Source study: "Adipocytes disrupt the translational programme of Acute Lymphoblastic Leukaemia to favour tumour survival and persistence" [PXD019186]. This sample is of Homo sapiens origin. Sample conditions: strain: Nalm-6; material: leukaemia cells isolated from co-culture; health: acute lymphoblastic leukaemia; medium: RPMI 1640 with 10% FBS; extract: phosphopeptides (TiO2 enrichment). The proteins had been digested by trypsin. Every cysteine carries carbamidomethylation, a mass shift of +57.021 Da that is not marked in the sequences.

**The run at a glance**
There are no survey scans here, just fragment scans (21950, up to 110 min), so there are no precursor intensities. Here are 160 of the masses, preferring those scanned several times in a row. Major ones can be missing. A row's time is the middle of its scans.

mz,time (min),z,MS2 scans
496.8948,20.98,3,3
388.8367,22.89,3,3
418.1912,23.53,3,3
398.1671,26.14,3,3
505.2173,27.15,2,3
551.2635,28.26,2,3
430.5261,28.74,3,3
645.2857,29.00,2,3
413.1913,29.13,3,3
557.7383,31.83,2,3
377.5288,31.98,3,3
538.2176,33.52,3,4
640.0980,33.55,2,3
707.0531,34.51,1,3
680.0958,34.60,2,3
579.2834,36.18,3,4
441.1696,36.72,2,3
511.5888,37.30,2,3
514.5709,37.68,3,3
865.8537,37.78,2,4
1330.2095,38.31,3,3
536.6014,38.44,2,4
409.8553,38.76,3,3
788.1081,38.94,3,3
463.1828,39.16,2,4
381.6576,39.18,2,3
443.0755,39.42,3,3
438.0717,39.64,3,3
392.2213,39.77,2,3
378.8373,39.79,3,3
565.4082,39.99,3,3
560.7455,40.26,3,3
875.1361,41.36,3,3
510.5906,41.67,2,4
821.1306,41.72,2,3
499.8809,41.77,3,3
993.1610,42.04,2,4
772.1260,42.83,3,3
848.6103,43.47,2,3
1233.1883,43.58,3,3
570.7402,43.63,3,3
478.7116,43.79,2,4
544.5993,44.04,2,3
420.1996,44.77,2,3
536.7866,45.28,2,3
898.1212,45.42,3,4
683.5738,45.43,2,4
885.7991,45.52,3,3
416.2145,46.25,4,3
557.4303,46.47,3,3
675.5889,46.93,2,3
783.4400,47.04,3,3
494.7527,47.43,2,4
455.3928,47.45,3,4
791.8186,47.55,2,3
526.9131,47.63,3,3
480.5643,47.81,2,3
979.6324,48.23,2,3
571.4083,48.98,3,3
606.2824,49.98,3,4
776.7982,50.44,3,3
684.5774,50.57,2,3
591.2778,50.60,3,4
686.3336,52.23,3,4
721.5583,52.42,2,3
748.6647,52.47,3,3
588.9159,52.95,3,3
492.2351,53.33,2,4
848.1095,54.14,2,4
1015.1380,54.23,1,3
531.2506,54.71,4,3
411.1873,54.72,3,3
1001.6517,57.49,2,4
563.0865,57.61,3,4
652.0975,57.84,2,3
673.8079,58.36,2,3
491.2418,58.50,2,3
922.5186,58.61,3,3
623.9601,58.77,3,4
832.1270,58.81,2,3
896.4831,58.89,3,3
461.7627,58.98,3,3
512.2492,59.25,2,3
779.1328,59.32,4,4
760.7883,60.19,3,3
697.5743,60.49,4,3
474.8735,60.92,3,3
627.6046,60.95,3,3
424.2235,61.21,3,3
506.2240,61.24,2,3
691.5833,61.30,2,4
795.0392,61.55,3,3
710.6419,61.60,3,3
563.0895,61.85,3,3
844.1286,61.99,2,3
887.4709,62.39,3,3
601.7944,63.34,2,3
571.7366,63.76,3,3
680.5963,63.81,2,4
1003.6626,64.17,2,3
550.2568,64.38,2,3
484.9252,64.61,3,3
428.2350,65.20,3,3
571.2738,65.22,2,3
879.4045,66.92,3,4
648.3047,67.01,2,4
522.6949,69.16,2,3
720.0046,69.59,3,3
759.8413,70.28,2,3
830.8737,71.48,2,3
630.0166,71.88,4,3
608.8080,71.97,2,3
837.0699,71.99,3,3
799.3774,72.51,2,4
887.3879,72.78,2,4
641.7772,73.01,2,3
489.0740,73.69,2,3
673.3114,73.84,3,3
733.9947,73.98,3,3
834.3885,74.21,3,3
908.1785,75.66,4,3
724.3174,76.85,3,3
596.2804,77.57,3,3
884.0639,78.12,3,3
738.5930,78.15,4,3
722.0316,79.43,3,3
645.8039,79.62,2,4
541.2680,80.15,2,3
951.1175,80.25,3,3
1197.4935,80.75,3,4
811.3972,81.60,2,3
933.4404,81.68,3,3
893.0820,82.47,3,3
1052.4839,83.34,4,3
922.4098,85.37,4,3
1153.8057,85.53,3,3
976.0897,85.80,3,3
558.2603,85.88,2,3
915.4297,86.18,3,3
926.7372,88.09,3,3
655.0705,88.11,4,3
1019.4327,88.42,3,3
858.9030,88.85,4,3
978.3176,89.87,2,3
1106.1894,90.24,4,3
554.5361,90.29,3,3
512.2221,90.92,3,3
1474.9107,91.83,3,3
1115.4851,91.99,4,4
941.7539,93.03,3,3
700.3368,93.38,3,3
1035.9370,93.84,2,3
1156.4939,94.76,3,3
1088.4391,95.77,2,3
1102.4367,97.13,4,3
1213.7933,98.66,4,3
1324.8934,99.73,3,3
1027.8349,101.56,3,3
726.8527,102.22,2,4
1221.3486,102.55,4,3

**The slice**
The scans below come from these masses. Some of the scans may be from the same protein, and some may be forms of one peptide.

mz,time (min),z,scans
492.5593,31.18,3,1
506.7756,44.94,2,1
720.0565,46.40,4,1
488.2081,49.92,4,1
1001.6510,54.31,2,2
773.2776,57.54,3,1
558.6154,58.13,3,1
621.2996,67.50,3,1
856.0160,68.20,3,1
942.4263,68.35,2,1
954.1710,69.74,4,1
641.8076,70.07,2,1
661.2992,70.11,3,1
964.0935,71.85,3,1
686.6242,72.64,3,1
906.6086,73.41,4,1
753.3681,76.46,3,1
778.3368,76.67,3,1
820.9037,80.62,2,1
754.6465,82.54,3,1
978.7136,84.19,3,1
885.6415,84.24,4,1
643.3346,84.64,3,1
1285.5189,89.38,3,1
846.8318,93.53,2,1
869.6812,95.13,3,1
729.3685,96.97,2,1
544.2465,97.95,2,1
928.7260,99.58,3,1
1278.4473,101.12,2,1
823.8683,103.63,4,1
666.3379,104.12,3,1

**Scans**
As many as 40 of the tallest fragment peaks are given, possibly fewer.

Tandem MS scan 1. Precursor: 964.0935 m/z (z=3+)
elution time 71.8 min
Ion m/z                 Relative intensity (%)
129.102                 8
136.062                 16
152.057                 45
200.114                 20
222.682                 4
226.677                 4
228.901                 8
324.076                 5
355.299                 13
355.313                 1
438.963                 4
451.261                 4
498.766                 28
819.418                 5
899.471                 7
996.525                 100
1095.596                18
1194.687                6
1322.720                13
Ranking: unknown

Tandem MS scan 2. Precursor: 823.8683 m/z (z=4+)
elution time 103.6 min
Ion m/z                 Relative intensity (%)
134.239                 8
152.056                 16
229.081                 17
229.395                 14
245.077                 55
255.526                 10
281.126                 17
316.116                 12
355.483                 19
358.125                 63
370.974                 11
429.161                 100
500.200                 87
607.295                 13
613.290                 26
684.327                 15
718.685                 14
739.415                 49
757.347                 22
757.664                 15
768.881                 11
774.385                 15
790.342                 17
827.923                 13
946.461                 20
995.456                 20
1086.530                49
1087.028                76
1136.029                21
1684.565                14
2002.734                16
Ranking:
* [Acetyl]-ADEAALALQPGGS[Phospho]PSAAGADREAASS[Phospho]PAGEPLR, 45%
* [Acetyl]-ADEAALALQPGGS[Phospho]PS[Phospho]AAGADREAASSPAGEPLR, 30%
* [Acetyl]-ADEAALALQPGGS[Phospho]PSAAGADREAAS[Phospho]SPAGEPLR, 15%
The doubt is over which residue is modified.
Fragment annotation for the leading candidate:
229.081,b2
245.077,int DE
316.116,int DEA
358.125,b3
429.161,b4
500.200,b5
613.290,b6
684.327,b7
739.415,y7
757.664,y23+++
946.461,y20-H3PO4++
995.456,y20++

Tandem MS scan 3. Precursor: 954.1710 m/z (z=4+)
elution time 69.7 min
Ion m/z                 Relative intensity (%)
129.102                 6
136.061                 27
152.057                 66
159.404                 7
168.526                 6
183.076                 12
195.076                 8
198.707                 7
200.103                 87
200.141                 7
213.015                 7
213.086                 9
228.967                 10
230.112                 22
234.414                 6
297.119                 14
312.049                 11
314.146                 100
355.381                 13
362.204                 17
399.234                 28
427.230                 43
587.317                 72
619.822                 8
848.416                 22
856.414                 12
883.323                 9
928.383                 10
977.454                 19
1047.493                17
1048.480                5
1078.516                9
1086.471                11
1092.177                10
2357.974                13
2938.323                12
Ranking:
* AQNLPDSS[Phospho]PTQNYISMHSSQNVQTQESSSPQSQK, 25%
* AQNLPDSSPTQNYIS[Phospho]MHSSQNVQTQESSSPQSQK, 5%
* AQNLPDS[Phospho]SPTQNYISMHSSQNVQTQESSSPQSQK, 5%
The doubt is over which residue is modified.
Fragment annotation for the leading candidate:
129.102,y1-H2O
183.076,b2-NH3
200.103,b2
213.086,int PD
230.112,int TQ
297.119,b3-NH3
314.146,b3
362.204,y3
399.234,a4
427.230,b4
587.317,y5
848.416,y8
977.454,y9

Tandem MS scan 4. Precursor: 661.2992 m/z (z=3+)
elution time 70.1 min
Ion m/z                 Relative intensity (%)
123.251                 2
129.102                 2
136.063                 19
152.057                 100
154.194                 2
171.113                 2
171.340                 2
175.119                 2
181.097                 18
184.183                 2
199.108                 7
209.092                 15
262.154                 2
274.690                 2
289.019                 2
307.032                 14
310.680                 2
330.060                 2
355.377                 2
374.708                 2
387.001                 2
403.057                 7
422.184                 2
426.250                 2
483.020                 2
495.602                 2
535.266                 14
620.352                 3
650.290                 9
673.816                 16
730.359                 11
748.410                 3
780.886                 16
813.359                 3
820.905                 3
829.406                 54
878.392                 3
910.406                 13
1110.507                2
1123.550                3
Ranking:
* EPPTIRPNS[Phospho]PYDLCSR, 99%
Fragment annotation:
175.119,y1
199.108,a2
209.092,b2-H2O
262.154,y2
422.184,y3
535.266,y4
650.290,y5
673.816,y11-H3PO4++
730.359,y12-H3PO4++
780.886,y13-H3PO4++
813.359,y6
829.406,y14-H3PO4++
878.392,y14++
910.406,y7

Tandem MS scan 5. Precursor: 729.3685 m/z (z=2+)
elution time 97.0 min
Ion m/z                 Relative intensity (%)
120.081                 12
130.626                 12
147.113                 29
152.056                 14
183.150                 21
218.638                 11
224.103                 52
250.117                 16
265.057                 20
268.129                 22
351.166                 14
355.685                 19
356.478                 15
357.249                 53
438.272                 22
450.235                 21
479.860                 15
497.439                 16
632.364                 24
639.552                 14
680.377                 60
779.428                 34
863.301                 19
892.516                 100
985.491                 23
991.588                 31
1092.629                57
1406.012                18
Ranking:
* S[Phospho]PTTVLFTSSPIK, 99%
Fragment annotation:
120.081,immonium F
147.113,y1
265.057,b2
268.129,b3-H3PO4
357.249,y3
632.364,y6
680.377,prec-H3PO4++
779.428,y7
892.516,y8
991.588,y9
1092.629,y10

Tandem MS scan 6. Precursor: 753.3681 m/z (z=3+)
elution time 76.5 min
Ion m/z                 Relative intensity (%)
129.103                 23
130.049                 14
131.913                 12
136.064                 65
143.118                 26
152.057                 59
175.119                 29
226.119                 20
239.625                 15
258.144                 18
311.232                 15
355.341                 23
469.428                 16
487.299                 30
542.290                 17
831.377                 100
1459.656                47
Ranking:
* AVSPQSTKPMAESITY[Phospho]AAVAR, 85%
Fragment annotation:
143.118,a2
175.119,y1
226.119,int PQ
258.144,b3
487.299,y5
542.290,int PQSTK
831.377,y7
1459.656,y13

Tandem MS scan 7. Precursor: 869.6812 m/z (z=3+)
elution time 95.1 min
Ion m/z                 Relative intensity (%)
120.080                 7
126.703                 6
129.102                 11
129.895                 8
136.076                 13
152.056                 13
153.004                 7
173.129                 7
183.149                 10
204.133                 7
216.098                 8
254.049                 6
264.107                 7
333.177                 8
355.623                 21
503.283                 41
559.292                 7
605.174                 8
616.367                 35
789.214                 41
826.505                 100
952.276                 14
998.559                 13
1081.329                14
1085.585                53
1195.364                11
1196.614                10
Ranking:
* HGS[Phospho]GADS[Phospho]DYENTQSGDPLLGLEGK, 95%
Fragment annotation:
129.102,y1-H2O
136.076,immonium Y
204.133,y2
216.098,int NT
264.107,b3-H3PO4
333.177,y3
503.283,y5
605.174,b6
616.367,y6
789.214,b8-H3PO4
826.505,y8
952.276,b9-H3PO4
998.559,y10
1081.329,b10-H3PO4
1085.585,y11
1195.364,b11-H3PO4
1196.614,y12-NH3

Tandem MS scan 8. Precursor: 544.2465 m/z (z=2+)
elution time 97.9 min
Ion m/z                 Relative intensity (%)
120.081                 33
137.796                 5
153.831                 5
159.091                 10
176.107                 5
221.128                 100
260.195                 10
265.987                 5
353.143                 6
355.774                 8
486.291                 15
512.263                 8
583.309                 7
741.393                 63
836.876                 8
Ranking:
* TFWS[Phospho]PELK, 90%
Fragment annotation:
120.081,immonium F
159.091,immonium W
221.128,a2
260.195,y2
486.291,y4
741.393,y6-H3PO4

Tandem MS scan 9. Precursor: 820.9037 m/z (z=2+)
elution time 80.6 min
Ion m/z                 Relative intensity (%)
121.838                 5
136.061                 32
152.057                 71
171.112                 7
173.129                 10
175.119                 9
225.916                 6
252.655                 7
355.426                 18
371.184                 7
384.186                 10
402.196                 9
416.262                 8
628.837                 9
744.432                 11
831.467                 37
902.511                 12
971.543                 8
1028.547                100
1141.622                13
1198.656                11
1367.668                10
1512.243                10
Ranking:
* LGSSGLGS[Phospho]ASSIQAAVR, 99%
Fragment annotation:
171.112,b2
175.119,y1
384.186,b5-H2O
402.196,b5
416.262,y4
744.432,y7
831.467,y8
902.511,y9
1028.547,y11-H3PO4
1141.622,y12-H3PO4
1198.656,y13-H3PO4

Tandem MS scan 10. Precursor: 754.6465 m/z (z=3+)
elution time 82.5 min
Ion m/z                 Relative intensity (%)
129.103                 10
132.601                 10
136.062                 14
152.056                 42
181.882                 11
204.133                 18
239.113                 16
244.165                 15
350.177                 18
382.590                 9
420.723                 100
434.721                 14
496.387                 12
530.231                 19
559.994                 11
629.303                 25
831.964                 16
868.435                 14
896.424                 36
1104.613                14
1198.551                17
Ranking: not identified

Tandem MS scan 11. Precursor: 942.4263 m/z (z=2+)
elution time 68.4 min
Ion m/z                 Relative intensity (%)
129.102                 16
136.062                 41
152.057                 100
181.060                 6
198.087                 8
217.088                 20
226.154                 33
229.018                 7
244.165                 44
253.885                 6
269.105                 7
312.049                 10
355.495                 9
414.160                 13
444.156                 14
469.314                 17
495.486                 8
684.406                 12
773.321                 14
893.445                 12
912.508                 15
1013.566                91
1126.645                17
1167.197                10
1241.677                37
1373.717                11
Ranking:
* SES[Phospho]QMDITDINTPKPK, 80%
* S[Phospho]ESQMDITDINTPKPK, 20%
The doubt is over which residue is modified.
Fragment annotation for the leading candidate:
129.102,y1-H2O
226.154,y2-H2O
244.165,y2
414.160,b4-H3PO4
469.314,y4
684.406,y6
773.321,b7-H3PO4
893.445,prec-H3PO4++
912.508,y8
1013.566,y9
1126.645,y10
1241.677,y11

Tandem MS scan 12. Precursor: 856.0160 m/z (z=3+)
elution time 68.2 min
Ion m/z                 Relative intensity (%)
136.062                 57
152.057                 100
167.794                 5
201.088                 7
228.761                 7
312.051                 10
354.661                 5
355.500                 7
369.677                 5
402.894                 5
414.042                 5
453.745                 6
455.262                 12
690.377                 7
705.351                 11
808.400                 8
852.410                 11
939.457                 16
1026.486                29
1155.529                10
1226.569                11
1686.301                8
Ranking:
* AADS[Phospho]QNSGEGNTGAAESSFSQEVSR, 35%
* AADSQNS[Phospho]GEGNTGAAESSFSQEVSR, 35%
* AADSQNSGEGNT[Phospho]GAAESSFSQEVSR, 20%
The doubt is over which residue is modified.
Fragment annotation for the leading candidate:
705.351,y6
852.410,y7
939.457,y8
1026.486,y9
1155.529,y10
1226.569,y11

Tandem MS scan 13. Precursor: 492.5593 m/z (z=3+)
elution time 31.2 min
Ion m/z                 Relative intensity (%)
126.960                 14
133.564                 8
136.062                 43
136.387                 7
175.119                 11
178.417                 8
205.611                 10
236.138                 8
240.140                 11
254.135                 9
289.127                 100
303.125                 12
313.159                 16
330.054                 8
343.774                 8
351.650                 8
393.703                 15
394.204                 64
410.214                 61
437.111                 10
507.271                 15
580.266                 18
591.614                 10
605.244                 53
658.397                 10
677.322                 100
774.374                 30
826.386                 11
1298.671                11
Ranking:
* RSS[Phospho]PPPPPSGSSSR, 80%
* RS[Phospho]SPPPPPSGSSSR, 20%
The doubt is over which residue is modified.
Fragment annotation for the leading candidate:
175.119,y1
205.611,b4-H3PO4++
254.135,b5-H3PO4++
303.125,b5++
313.159,b3-H3PO4
351.650,b6++
410.214,b4-H3PO4
507.271,b5-H3PO4
580.266,y6
605.244,b5
677.322,y7
774.374,y8

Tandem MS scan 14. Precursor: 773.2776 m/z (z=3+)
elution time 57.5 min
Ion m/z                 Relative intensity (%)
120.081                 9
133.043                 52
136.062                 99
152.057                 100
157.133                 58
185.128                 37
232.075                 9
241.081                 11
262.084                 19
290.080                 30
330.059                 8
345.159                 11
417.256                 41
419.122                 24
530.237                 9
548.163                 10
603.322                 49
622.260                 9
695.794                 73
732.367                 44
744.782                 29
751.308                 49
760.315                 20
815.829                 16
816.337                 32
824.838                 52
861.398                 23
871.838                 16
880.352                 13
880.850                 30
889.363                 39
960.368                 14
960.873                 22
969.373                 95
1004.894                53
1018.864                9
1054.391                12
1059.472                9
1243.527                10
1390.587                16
Ranking:
* IACEEEFS[Phospho]DS[Phospho]EEEGEGGRK, 90%
Fragment annotation:
120.081,immonium F
133.043,immonium C(cam)
157.133,a2
185.128,b2
345.159,b3
417.256,y4
419.122,int CEE
530.237,y10-H3PO4++
548.163,int CEEE
603.322,y6
732.367,y7
744.782,y13-H3PO4++
861.398,y8
1059.472,y10-H3PO4

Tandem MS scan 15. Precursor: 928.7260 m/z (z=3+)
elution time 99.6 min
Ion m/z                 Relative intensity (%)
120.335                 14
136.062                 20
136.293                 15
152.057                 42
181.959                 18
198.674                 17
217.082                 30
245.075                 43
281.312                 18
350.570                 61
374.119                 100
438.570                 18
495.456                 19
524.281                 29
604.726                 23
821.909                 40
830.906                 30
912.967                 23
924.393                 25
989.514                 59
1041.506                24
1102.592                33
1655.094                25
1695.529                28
Ranking:
* DEEVS[Phospho]SADISSSS[Phospho]EVISQHLVSYR, 10%
* DEEVS[Phospho]SADISS[Phospho]SSEVISQHLVSYR, 10%
* DEEVSS[Phospho]ADISSSS[Phospho]EVISQHLVSYR, 10%
* DEEVS[Phospho]SADIS[Phospho]SSSEVISQHLVSYR, 10%
The doubt is over which residue is modified.
Fragment annotation for the leading candidate:
217.082,a2
245.075,b2
374.119,b3
524.281,y4
830.906,y15-H3PO4++
989.514,y8
1102.592,y9

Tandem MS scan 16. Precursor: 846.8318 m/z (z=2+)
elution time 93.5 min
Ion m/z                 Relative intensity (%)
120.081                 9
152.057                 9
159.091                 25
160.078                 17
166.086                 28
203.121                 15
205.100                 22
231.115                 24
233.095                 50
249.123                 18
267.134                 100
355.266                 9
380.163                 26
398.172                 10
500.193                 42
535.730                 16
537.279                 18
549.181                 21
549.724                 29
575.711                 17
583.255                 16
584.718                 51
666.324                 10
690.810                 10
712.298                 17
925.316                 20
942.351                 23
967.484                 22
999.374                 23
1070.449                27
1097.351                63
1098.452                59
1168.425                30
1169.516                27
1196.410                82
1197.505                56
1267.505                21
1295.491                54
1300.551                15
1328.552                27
Ranking:
* AGDRNS[Phospho]EDDGVVMTF, 99%
Fragment annotation:
120.081,immonium F
166.086,y1
203.121,int VM-CO
205.100,int MT-CO
231.115,int VM
233.095,int MT
249.123,y2-H2O
267.134,y2
380.163,y3-H2O
398.172,y3
500.193,b10-H3PO4++
549.181,b10++
549.724,b11-H3PO4++
583.255,b6-H3PO4
712.298,b7-H3PO4
925.316,b8
942.351,b9-H3PO4
999.374,b10-H3PO4
1097.351,b10
1098.452,b11-H3PO4
1168.425,a11
1196.410,b11
1197.505,b12-H3PO4
1295.491,b12
1328.552,b13-H3PO4

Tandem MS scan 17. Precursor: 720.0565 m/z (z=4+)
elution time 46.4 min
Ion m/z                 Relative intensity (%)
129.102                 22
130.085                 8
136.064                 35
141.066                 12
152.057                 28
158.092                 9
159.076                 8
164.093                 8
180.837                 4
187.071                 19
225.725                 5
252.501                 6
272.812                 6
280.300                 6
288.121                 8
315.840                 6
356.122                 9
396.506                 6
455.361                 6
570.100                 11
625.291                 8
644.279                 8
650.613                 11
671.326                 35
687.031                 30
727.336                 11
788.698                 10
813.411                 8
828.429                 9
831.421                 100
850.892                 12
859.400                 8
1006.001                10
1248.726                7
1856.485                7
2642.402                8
Ranking:
* ADTEGKS[Phospho]PSHSSSNRPFT[Phospho]PPTSTGGSK, 20%
* ADTEGKS[Phospho]PSHSSS[Phospho]NRPFTPPTSTGGSK, 10%
* ADTEGKS[Phospho]PSHSS[Phospho]SNRPFTPPTSTGGSK, 10%
The doubt is over which residue is modified.
Fragment annotation for the leading candidate:
129.102,y1-H2O
130.085,y1-NH3
159.076,a2
187.071,b2
288.121,b3
813.411,y9-H2O
831.421,y9
850.892,y16++
1006.001,y20-H3PO4++

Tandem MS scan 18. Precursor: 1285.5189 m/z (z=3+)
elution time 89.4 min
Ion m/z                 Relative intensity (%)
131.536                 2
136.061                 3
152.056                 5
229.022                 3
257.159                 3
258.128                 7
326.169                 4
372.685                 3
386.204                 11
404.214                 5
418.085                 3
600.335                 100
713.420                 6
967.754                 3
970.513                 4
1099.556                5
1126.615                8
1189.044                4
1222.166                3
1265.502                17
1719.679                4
Ranking:
* NGFPHPEPDCNPS[Phospho]EAASEESNS[Phospho]EIEQEIPVEQK, 10%
* NGFPHPEPDCNPSEAASEES[Phospho]NS[Phospho]EIEQEIPVEQK, 10%
* NGFPHPEPDCNPSEAAS[Phospho]EESNS[Phospho]EIEQEIPVEQK, 10%
* NGFPHPEPDCNPS[Phospho]EAASEES[Phospho]NSEIEQEIPVEQK, 10%
The doubt is over which residue is modified.
Fragment annotation for the leading candidate:
257.159,y2-H2O
326.169,int PVE
386.204,y3-H2O
404.214,y3
600.335,y5
713.420,y6
970.513,y8
1099.556,y9
1265.502,b11

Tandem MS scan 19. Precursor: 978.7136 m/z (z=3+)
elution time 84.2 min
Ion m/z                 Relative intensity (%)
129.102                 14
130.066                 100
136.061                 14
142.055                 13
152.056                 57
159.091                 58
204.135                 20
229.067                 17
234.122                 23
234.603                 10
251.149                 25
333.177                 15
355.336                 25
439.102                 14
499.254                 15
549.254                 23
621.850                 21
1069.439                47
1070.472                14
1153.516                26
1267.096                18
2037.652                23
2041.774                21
Ranking:
* LHKTEDGGWEWS[Phospho]DDEFDEESEEGK, 80%
* LHKT[Phospho]EDGGWEWSDDEFDEESEEGK, 5%
The doubt is over which residue is modified.
Fragment annotation for the leading candidate:
129.102,y1-H2O
159.091,immonium W
204.135,y2
251.149,b2
333.177,y3
549.254,y5
1069.439,y9
1153.516,b10

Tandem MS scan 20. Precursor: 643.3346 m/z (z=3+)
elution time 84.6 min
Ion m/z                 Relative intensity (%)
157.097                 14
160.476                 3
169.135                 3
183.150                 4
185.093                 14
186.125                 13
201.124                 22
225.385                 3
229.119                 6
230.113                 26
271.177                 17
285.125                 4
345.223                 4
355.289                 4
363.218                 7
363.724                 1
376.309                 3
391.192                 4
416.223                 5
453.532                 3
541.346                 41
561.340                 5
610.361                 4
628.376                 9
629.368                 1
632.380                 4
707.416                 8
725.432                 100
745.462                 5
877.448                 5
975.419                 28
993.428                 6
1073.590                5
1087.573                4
Ranking:
* DLSTS[Phospho]PKPSPIPSPVLGR, 70%
* DLSTSPKPS[Phospho]PIPSPVLGR, 10%
* DLS[Phospho]TSPKPSPIPSPVLGR, 5%
The doubt is over which residue is modified.
Fragment annotation for the leading candidate:
157.097,int PS-CO
185.093,int PS
201.124,a2
229.119,b2
271.177,y5++
345.223,y3
363.218,y7++
541.346,y5
610.361,y6-H2O
628.376,y6
707.416,y7-H2O
725.432,y7
877.448,b17++
975.419,b9-H2O
993.428,b9

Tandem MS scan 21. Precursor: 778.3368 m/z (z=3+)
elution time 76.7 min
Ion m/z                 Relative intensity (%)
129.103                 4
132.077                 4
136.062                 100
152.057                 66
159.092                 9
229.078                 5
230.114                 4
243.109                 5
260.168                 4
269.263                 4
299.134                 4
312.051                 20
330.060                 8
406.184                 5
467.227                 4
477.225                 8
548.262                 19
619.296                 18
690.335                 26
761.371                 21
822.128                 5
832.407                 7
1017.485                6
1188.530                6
Ranking:
* SAASSSVSFS[Phospho]PGGGGGGAAAAAAAACR, 40%
* SAAS[Phospho]SSVSFSPGGGGGGAAAAAAAACR, 10%
* SAASSSVS[Phospho]FSPGGGGGGAAAAAAAACR, 10%
* SAASSS[Phospho]VSFSPGGGGGGAAAAAAAACR, 10%
The doubt is over which residue is modified.
Fragment annotation for the leading candidate:
230.114,b3
243.109,int GGGA
299.134,b4-H2O
406.184,y3
477.225,y4
548.262,y5
619.296,y6
690.335,y7
761.371,y8
832.407,y9
1017.485,y12

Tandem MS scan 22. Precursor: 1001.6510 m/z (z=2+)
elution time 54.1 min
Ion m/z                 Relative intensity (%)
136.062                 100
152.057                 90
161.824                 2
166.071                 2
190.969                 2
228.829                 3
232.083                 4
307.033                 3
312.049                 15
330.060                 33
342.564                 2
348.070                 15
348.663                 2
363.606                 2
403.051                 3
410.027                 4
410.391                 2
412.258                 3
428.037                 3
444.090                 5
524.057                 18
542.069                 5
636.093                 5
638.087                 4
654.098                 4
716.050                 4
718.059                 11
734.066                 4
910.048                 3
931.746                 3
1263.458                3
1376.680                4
Ranking: none found

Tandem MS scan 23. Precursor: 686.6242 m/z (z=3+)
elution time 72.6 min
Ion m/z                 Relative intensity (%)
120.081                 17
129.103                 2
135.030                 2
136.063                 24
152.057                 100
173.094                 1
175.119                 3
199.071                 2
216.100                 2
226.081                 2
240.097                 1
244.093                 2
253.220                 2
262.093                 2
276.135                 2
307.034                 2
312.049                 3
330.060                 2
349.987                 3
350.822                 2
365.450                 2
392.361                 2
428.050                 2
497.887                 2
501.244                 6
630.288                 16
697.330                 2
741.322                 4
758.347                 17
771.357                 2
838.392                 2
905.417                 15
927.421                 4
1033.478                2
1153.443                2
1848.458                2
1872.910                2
Ranking:
* NELRDS[Phospho]TEQFQEYYR, 80%
* NELRDST[Phospho]EQFQEYYR, 20%
The doubt is over which residue is modified.
Fragment annotation for the leading candidate:
120.081,immonium F
175.119,y1
216.100,a2
226.081,b2-H2O
244.093,b2
501.244,y3
630.288,y4
697.330,b6-H3PO4
741.322,y5-NH3
758.347,y5
905.417,y6
927.421,b8-H3PO4
1033.478,y7
1153.443,b9

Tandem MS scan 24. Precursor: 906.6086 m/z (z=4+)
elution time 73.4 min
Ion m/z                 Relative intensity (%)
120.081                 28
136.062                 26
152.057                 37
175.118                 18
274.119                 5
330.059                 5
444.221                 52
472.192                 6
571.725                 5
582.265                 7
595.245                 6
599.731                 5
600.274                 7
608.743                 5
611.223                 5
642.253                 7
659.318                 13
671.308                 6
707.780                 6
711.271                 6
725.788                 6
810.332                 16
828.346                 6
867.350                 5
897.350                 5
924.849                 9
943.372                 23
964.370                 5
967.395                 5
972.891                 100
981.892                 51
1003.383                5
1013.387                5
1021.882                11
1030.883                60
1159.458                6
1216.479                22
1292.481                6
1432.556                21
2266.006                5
Ranking:
* DSGHGSTSVDSEGFSIPDTGSHCSSEYAASS[Phospho]PGDR, 85%
Fragment annotation:
120.081,immonium F
175.118,y1
444.221,y4
472.192,b10++
595.245,int PDTGSH
599.731,b13-H2O++
600.274,y6-H3PO4
608.743,b13++
611.223,y5
642.253,b7
671.308,y7-H3PO4
711.271,b8-H2O
725.788,b15++
810.332,b9-H2O
828.346,b9
924.849,y17++
943.372,b10
967.395,b20++
981.892,y19-H3PO4++
1003.383,y9
1021.882,y19-H2O++
1030.883,y19++
1159.458,b12
1216.479,b13
1432.556,b15-H2O

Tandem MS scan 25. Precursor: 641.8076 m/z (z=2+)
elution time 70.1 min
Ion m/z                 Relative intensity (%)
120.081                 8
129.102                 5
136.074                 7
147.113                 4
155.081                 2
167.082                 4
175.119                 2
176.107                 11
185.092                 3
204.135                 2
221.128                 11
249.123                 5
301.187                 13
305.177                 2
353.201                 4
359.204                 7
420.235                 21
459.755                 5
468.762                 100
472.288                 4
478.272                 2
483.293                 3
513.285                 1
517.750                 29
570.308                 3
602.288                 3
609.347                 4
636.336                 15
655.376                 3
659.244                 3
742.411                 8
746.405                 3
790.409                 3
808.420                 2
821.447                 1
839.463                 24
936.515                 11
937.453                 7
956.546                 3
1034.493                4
Ranking:
* FTPPSTALS[Phospho]PGK, 95%
Fragment annotation:
120.081,immonium F
129.102,y1-H2O
147.113,y1
155.081,int PG
167.082,int PS-H2O
185.092,int PS
204.135,y2
221.128,a2
249.123,b2
301.187,y3
420.235,y9-H3PO4++
468.762,y10-H3PO4++
483.293,y5-H3PO4
517.750,y10++
655.376,y7-H3PO4
742.411,y8-H3PO4
839.463,y9-H3PO4
936.515,y10-H3PO4
1034.493,y10

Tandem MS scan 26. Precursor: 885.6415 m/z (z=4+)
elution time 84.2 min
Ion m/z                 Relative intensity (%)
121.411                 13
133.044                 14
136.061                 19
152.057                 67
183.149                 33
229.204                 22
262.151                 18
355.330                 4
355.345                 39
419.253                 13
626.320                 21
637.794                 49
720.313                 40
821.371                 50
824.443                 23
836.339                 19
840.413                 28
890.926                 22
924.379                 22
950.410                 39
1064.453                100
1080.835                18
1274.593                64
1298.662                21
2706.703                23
Ranking:
* APVS[Phospho]STESVIQSNT[Phospho]PTPPPSQPLNETAEEESR, 10%
* APVSS[Phospho]TESVIQSNT[Phospho]PTPPPSQPLNETAEEESR, 10%
* APVSSTESVIQSNT[Phospho]PT[Phospho]PPPSQPLNETAEEESR, 10%
* APVSSTES[Phospho]VIQSNT[Phospho]PTPPPSQPLNETAEEESR, 10%
The doubt is over which residue is modified.
Fragment annotation for the leading candidate:
262.151,y2
626.320,int PLNETA
637.794,y11++
720.313,y6
821.371,y7
840.413,b9-H3PO4
890.926,y16++
950.410,y8
1064.453,y9
1274.593,y11

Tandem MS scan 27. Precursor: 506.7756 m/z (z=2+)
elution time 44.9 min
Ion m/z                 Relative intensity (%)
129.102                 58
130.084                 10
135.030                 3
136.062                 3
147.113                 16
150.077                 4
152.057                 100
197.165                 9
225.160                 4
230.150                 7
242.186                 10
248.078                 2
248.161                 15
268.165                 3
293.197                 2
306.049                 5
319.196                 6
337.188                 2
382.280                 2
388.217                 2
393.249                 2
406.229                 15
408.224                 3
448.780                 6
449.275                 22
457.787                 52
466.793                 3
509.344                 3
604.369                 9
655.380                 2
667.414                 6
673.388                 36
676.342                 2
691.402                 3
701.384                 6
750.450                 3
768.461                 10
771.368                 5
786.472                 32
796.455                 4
Ranking:
* KIS[Phospho]VVSATK, 99%
Fragment annotation:
129.102,y1-H2O
130.084,y1-NH3
147.113,y1
225.160,b2-NH3
230.150,y2-H2O
242.186,b2
248.161,y2
319.196,y3
388.217,y4-H2O
406.229,y4
457.787,prec-H3PO4++
509.344,b5-H3PO4
604.369,y6
667.414,b7-H3PO4
673.388,y7-H3PO4
676.342,b6-H2O
768.461,b8-H3PO4
771.368,y7
786.472,y8-H3PO4

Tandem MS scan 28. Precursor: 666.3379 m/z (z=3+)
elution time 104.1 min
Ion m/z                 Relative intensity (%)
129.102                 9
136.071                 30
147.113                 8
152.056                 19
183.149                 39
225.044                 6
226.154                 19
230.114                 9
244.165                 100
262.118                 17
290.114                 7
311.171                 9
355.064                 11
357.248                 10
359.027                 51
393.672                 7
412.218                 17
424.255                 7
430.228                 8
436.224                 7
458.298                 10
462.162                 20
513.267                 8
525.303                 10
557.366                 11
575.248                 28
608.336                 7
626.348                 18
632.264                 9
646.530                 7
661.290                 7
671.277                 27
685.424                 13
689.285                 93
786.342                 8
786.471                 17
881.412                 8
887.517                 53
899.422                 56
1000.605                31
Ranking:
* GS[Phospho]YGDLGGPIITTQVTIPK, 99%
Fragment annotation:
129.102,y1-H2O
147.113,y1
226.154,y2-H2O
230.114,int TQ
244.165,y2
290.114,b3-H3PO4
357.248,y3
430.228,int TTQV
458.298,y4
462.162,b5-H3PO4
557.366,y5
575.248,b6-H3PO4
632.264,b7-H3PO4
685.424,y6
689.285,b8-H3PO4
786.342,b9-H3PO4
786.471,y7
887.517,y8
899.422,b10-H3PO4
1000.605,y9

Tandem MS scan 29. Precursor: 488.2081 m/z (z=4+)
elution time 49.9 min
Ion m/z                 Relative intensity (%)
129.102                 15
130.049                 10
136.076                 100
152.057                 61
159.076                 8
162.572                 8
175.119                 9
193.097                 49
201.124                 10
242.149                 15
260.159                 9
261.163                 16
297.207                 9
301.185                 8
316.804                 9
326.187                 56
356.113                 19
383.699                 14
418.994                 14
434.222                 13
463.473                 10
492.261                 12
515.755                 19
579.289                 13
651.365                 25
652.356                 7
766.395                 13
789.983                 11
Ranking:
* GYTS[Phospho]DSEVYTDHGRPGK via the M+1 peak, 30%
* GY[Phospho]TSDSEVYTDHGRPGK via the M+1 peak, 20%
* GYTSDS[Phospho]EVYTDHGRPGK via the M+1 peak, 20%
* GYT[Phospho]SDSEVYTDHGRPGK via the M+1 peak, 15%
The doubt is over which residue is modified.
Fragment annotation for the leading candidate:
129.102,y1-H2O
136.076,immonium Y
193.097,a2
301.185,y3
326.187,y6++
383.699,y7++
434.222,y8++
515.755,y9++
651.365,y6
766.395,y7

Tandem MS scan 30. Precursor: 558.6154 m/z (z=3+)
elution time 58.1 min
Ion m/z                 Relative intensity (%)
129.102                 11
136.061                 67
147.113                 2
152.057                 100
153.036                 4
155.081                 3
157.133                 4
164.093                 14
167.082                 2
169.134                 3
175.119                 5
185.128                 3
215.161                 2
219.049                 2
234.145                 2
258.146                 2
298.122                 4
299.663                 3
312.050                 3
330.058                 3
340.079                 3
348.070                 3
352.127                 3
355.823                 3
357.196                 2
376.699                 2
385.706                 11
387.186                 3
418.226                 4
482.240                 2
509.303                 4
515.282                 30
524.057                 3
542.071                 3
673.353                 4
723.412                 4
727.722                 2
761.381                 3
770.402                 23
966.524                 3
Ranking:
* LAS[Phospho]PMKPVPGTPPSSK, 99%
Fragment annotation:
129.102,y1-H2O
147.113,y1
157.133,a2
185.128,b2
234.145,y2
258.146,y5++
299.663,y6-H2O++
352.127,b3
357.196,int PMK
376.699,y8-H2O++
385.706,y8++
418.226,y4
482.240,b5-H3PO4
515.282,y5
673.353,y7
770.402,y8
966.524,y10

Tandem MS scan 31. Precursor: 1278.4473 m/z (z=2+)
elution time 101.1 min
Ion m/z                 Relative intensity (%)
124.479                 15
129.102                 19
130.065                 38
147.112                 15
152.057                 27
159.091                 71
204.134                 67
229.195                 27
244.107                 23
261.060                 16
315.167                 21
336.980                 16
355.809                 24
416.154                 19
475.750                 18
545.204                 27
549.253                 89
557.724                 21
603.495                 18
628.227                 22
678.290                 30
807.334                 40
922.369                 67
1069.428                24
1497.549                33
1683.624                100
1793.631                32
Ranking:
* TEDGGWEWS[Phospho]DDEFDEESEEGK, 90%
Fragment annotation:
129.102,y1-H2O
147.112,y1
159.091,immonium W
204.134,y2
244.107,int GW
315.167,y3-H2O
416.154,int DGGW
549.253,y5
678.290,y6
807.334,y7
922.369,y8
1069.428,y9
1497.549,y13-H3PO4
1683.624,y14-H3PO4

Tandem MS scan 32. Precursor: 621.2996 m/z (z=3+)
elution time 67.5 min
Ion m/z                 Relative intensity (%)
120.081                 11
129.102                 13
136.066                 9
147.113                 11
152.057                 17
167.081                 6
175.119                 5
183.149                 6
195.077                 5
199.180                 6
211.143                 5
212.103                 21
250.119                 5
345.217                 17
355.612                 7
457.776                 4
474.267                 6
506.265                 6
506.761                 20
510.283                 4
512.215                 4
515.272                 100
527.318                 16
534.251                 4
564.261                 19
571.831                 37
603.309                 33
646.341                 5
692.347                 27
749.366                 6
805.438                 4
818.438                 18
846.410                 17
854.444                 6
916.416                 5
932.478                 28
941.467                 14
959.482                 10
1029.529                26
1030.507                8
Ranking:
* LHNQQALSSS[Phospho]IEEGLR, 35%
* LHNQQALSS[Phospho]SIEEGLR, 30%
* LHNQQALS[Phospho]SSIEEGLR, 25%
The doubt is over which residue is modified.
Fragment annotation for the leading candidate:
175.119,y1
474.267,y4
603.309,y5
692.347,b6
805.438,b7
959.482,y9-H3PO4

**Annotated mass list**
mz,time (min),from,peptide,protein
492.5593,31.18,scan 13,RSS[Phospho]PPPPPSGSSSR (site uncertain),ZNF318
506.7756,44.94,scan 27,KIS[Phospho]VVSATK,ACIN1
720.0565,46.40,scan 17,ADTEGKS[Phospho]PSHSSSNRPFT[Phospho]PPTSTGGSK (only a guess),"MED1, if the peptide is right"
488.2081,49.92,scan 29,GYTS[Phospho]DSEVYTDHGRPGK via the M+1 peak (site uncertain),GBF1
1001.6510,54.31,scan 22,unassigned,-
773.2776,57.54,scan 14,IACEEEFS[Phospho]DS[Phospho]EEEGEGGRK,HDAC1
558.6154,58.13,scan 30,LAS[Phospho]PMKPVPGTPPSSK,MED1
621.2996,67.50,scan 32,LHNQQALSSS[Phospho]IEEGLR (site uncertain),RING1
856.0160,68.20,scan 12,AADS[Phospho]QNSGEGNTGAAESSFSQEVSR (site uncertain),TPR
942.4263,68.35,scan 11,SES[Phospho]QMDITDINTPKPK (site uncertain),MME
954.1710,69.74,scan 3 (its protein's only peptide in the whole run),AQNLPDSS[Phospho]PTQNYISMHSSQNVQTQESSSPQSQK (only a guess),"QSER1, if the peptide is right (rests on one peptide)"
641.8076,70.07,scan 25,FTPPSTALS[Phospho]PGK,RUNX1
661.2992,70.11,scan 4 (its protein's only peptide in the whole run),EPPTIRPNS[Phospho]PYDLCSR,USP28 (rests on one peptide)
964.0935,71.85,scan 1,unassigned,-
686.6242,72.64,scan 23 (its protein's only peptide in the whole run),NELRDS[Phospho]TEQFQEYYR (site uncertain),WDR47 (rests on one peptide)
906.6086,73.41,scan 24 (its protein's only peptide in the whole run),DSGHGSTSVDSEGFSIPDTGSHCSSEYAASS[Phospho]PGDR,PMS2 (rests on one peptide)
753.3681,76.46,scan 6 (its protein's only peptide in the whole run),AVSPQSTKPMAESITY[Phospho]AAVAR,LAIR1 (rests on one peptide)
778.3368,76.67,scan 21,SAASSSVSFS[Phospho]PGGGGGGAAAAAAAACR (only a guess),"MSANTD2, if the peptide is right"
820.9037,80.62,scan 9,LGSSGLGS[Phospho]ASSIQAAVR,HUWE1
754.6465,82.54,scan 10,unassigned,-
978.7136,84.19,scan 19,LHKTEDGGWEWS[Phospho]DDEFDEESEEGK (site uncertain),OXSR1
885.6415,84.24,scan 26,APVS[Phospho]STESVIQSNT[Phospho]PTPPPSQPLNETAEEESR (only a guess),"EML4, if the peptide is right"
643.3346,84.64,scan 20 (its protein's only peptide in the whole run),DLSTS[Phospho]PKPSPIPSPVLGR (site uncertain),EHBP1 (rests on one peptide)
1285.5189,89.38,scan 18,NGFPHPEPDCNPS[Phospho]EAASEESNS[Phospho]EIEQEIPVEQK (only a guess),"DDX21, if the peptide is right"
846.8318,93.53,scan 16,AGDRNS[Phospho]EDDGVVMTF,AATF
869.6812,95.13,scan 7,HGS[Phospho]GADS[Phospho]DYENTQSGDPLLGLEGK,GIT1
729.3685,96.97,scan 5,S[Phospho]PTTVLFTSSPIK,RFX7
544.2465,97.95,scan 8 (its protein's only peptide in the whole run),TFWS[Phospho]PELK,ERC1 (or a close relative) (rests on one peptide)
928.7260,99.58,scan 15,DEEVS[Phospho]SADISSSS[Phospho]EVISQHLVSYR (only a guess),"TPR, if the peptide is right"
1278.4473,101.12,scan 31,TEDGGWEWS[Phospho]DDEFDEESEEGK,OXSR1
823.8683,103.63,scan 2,[Acetyl]-ADEAALALQPGGS[Phospho]PSAAGADREAASS[Phospho]PAGEPLR (site uncertain),SIRT1
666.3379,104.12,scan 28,GS[Phospho]YGDLGGPIITTQVTIPK,HNRNPK

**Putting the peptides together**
- Scans 19 and 31: 2 peptides of Serine/threonine-protein kinase OSR1 (OXSR1, O95747). These scans cover residues 328-351 of its 527 residues.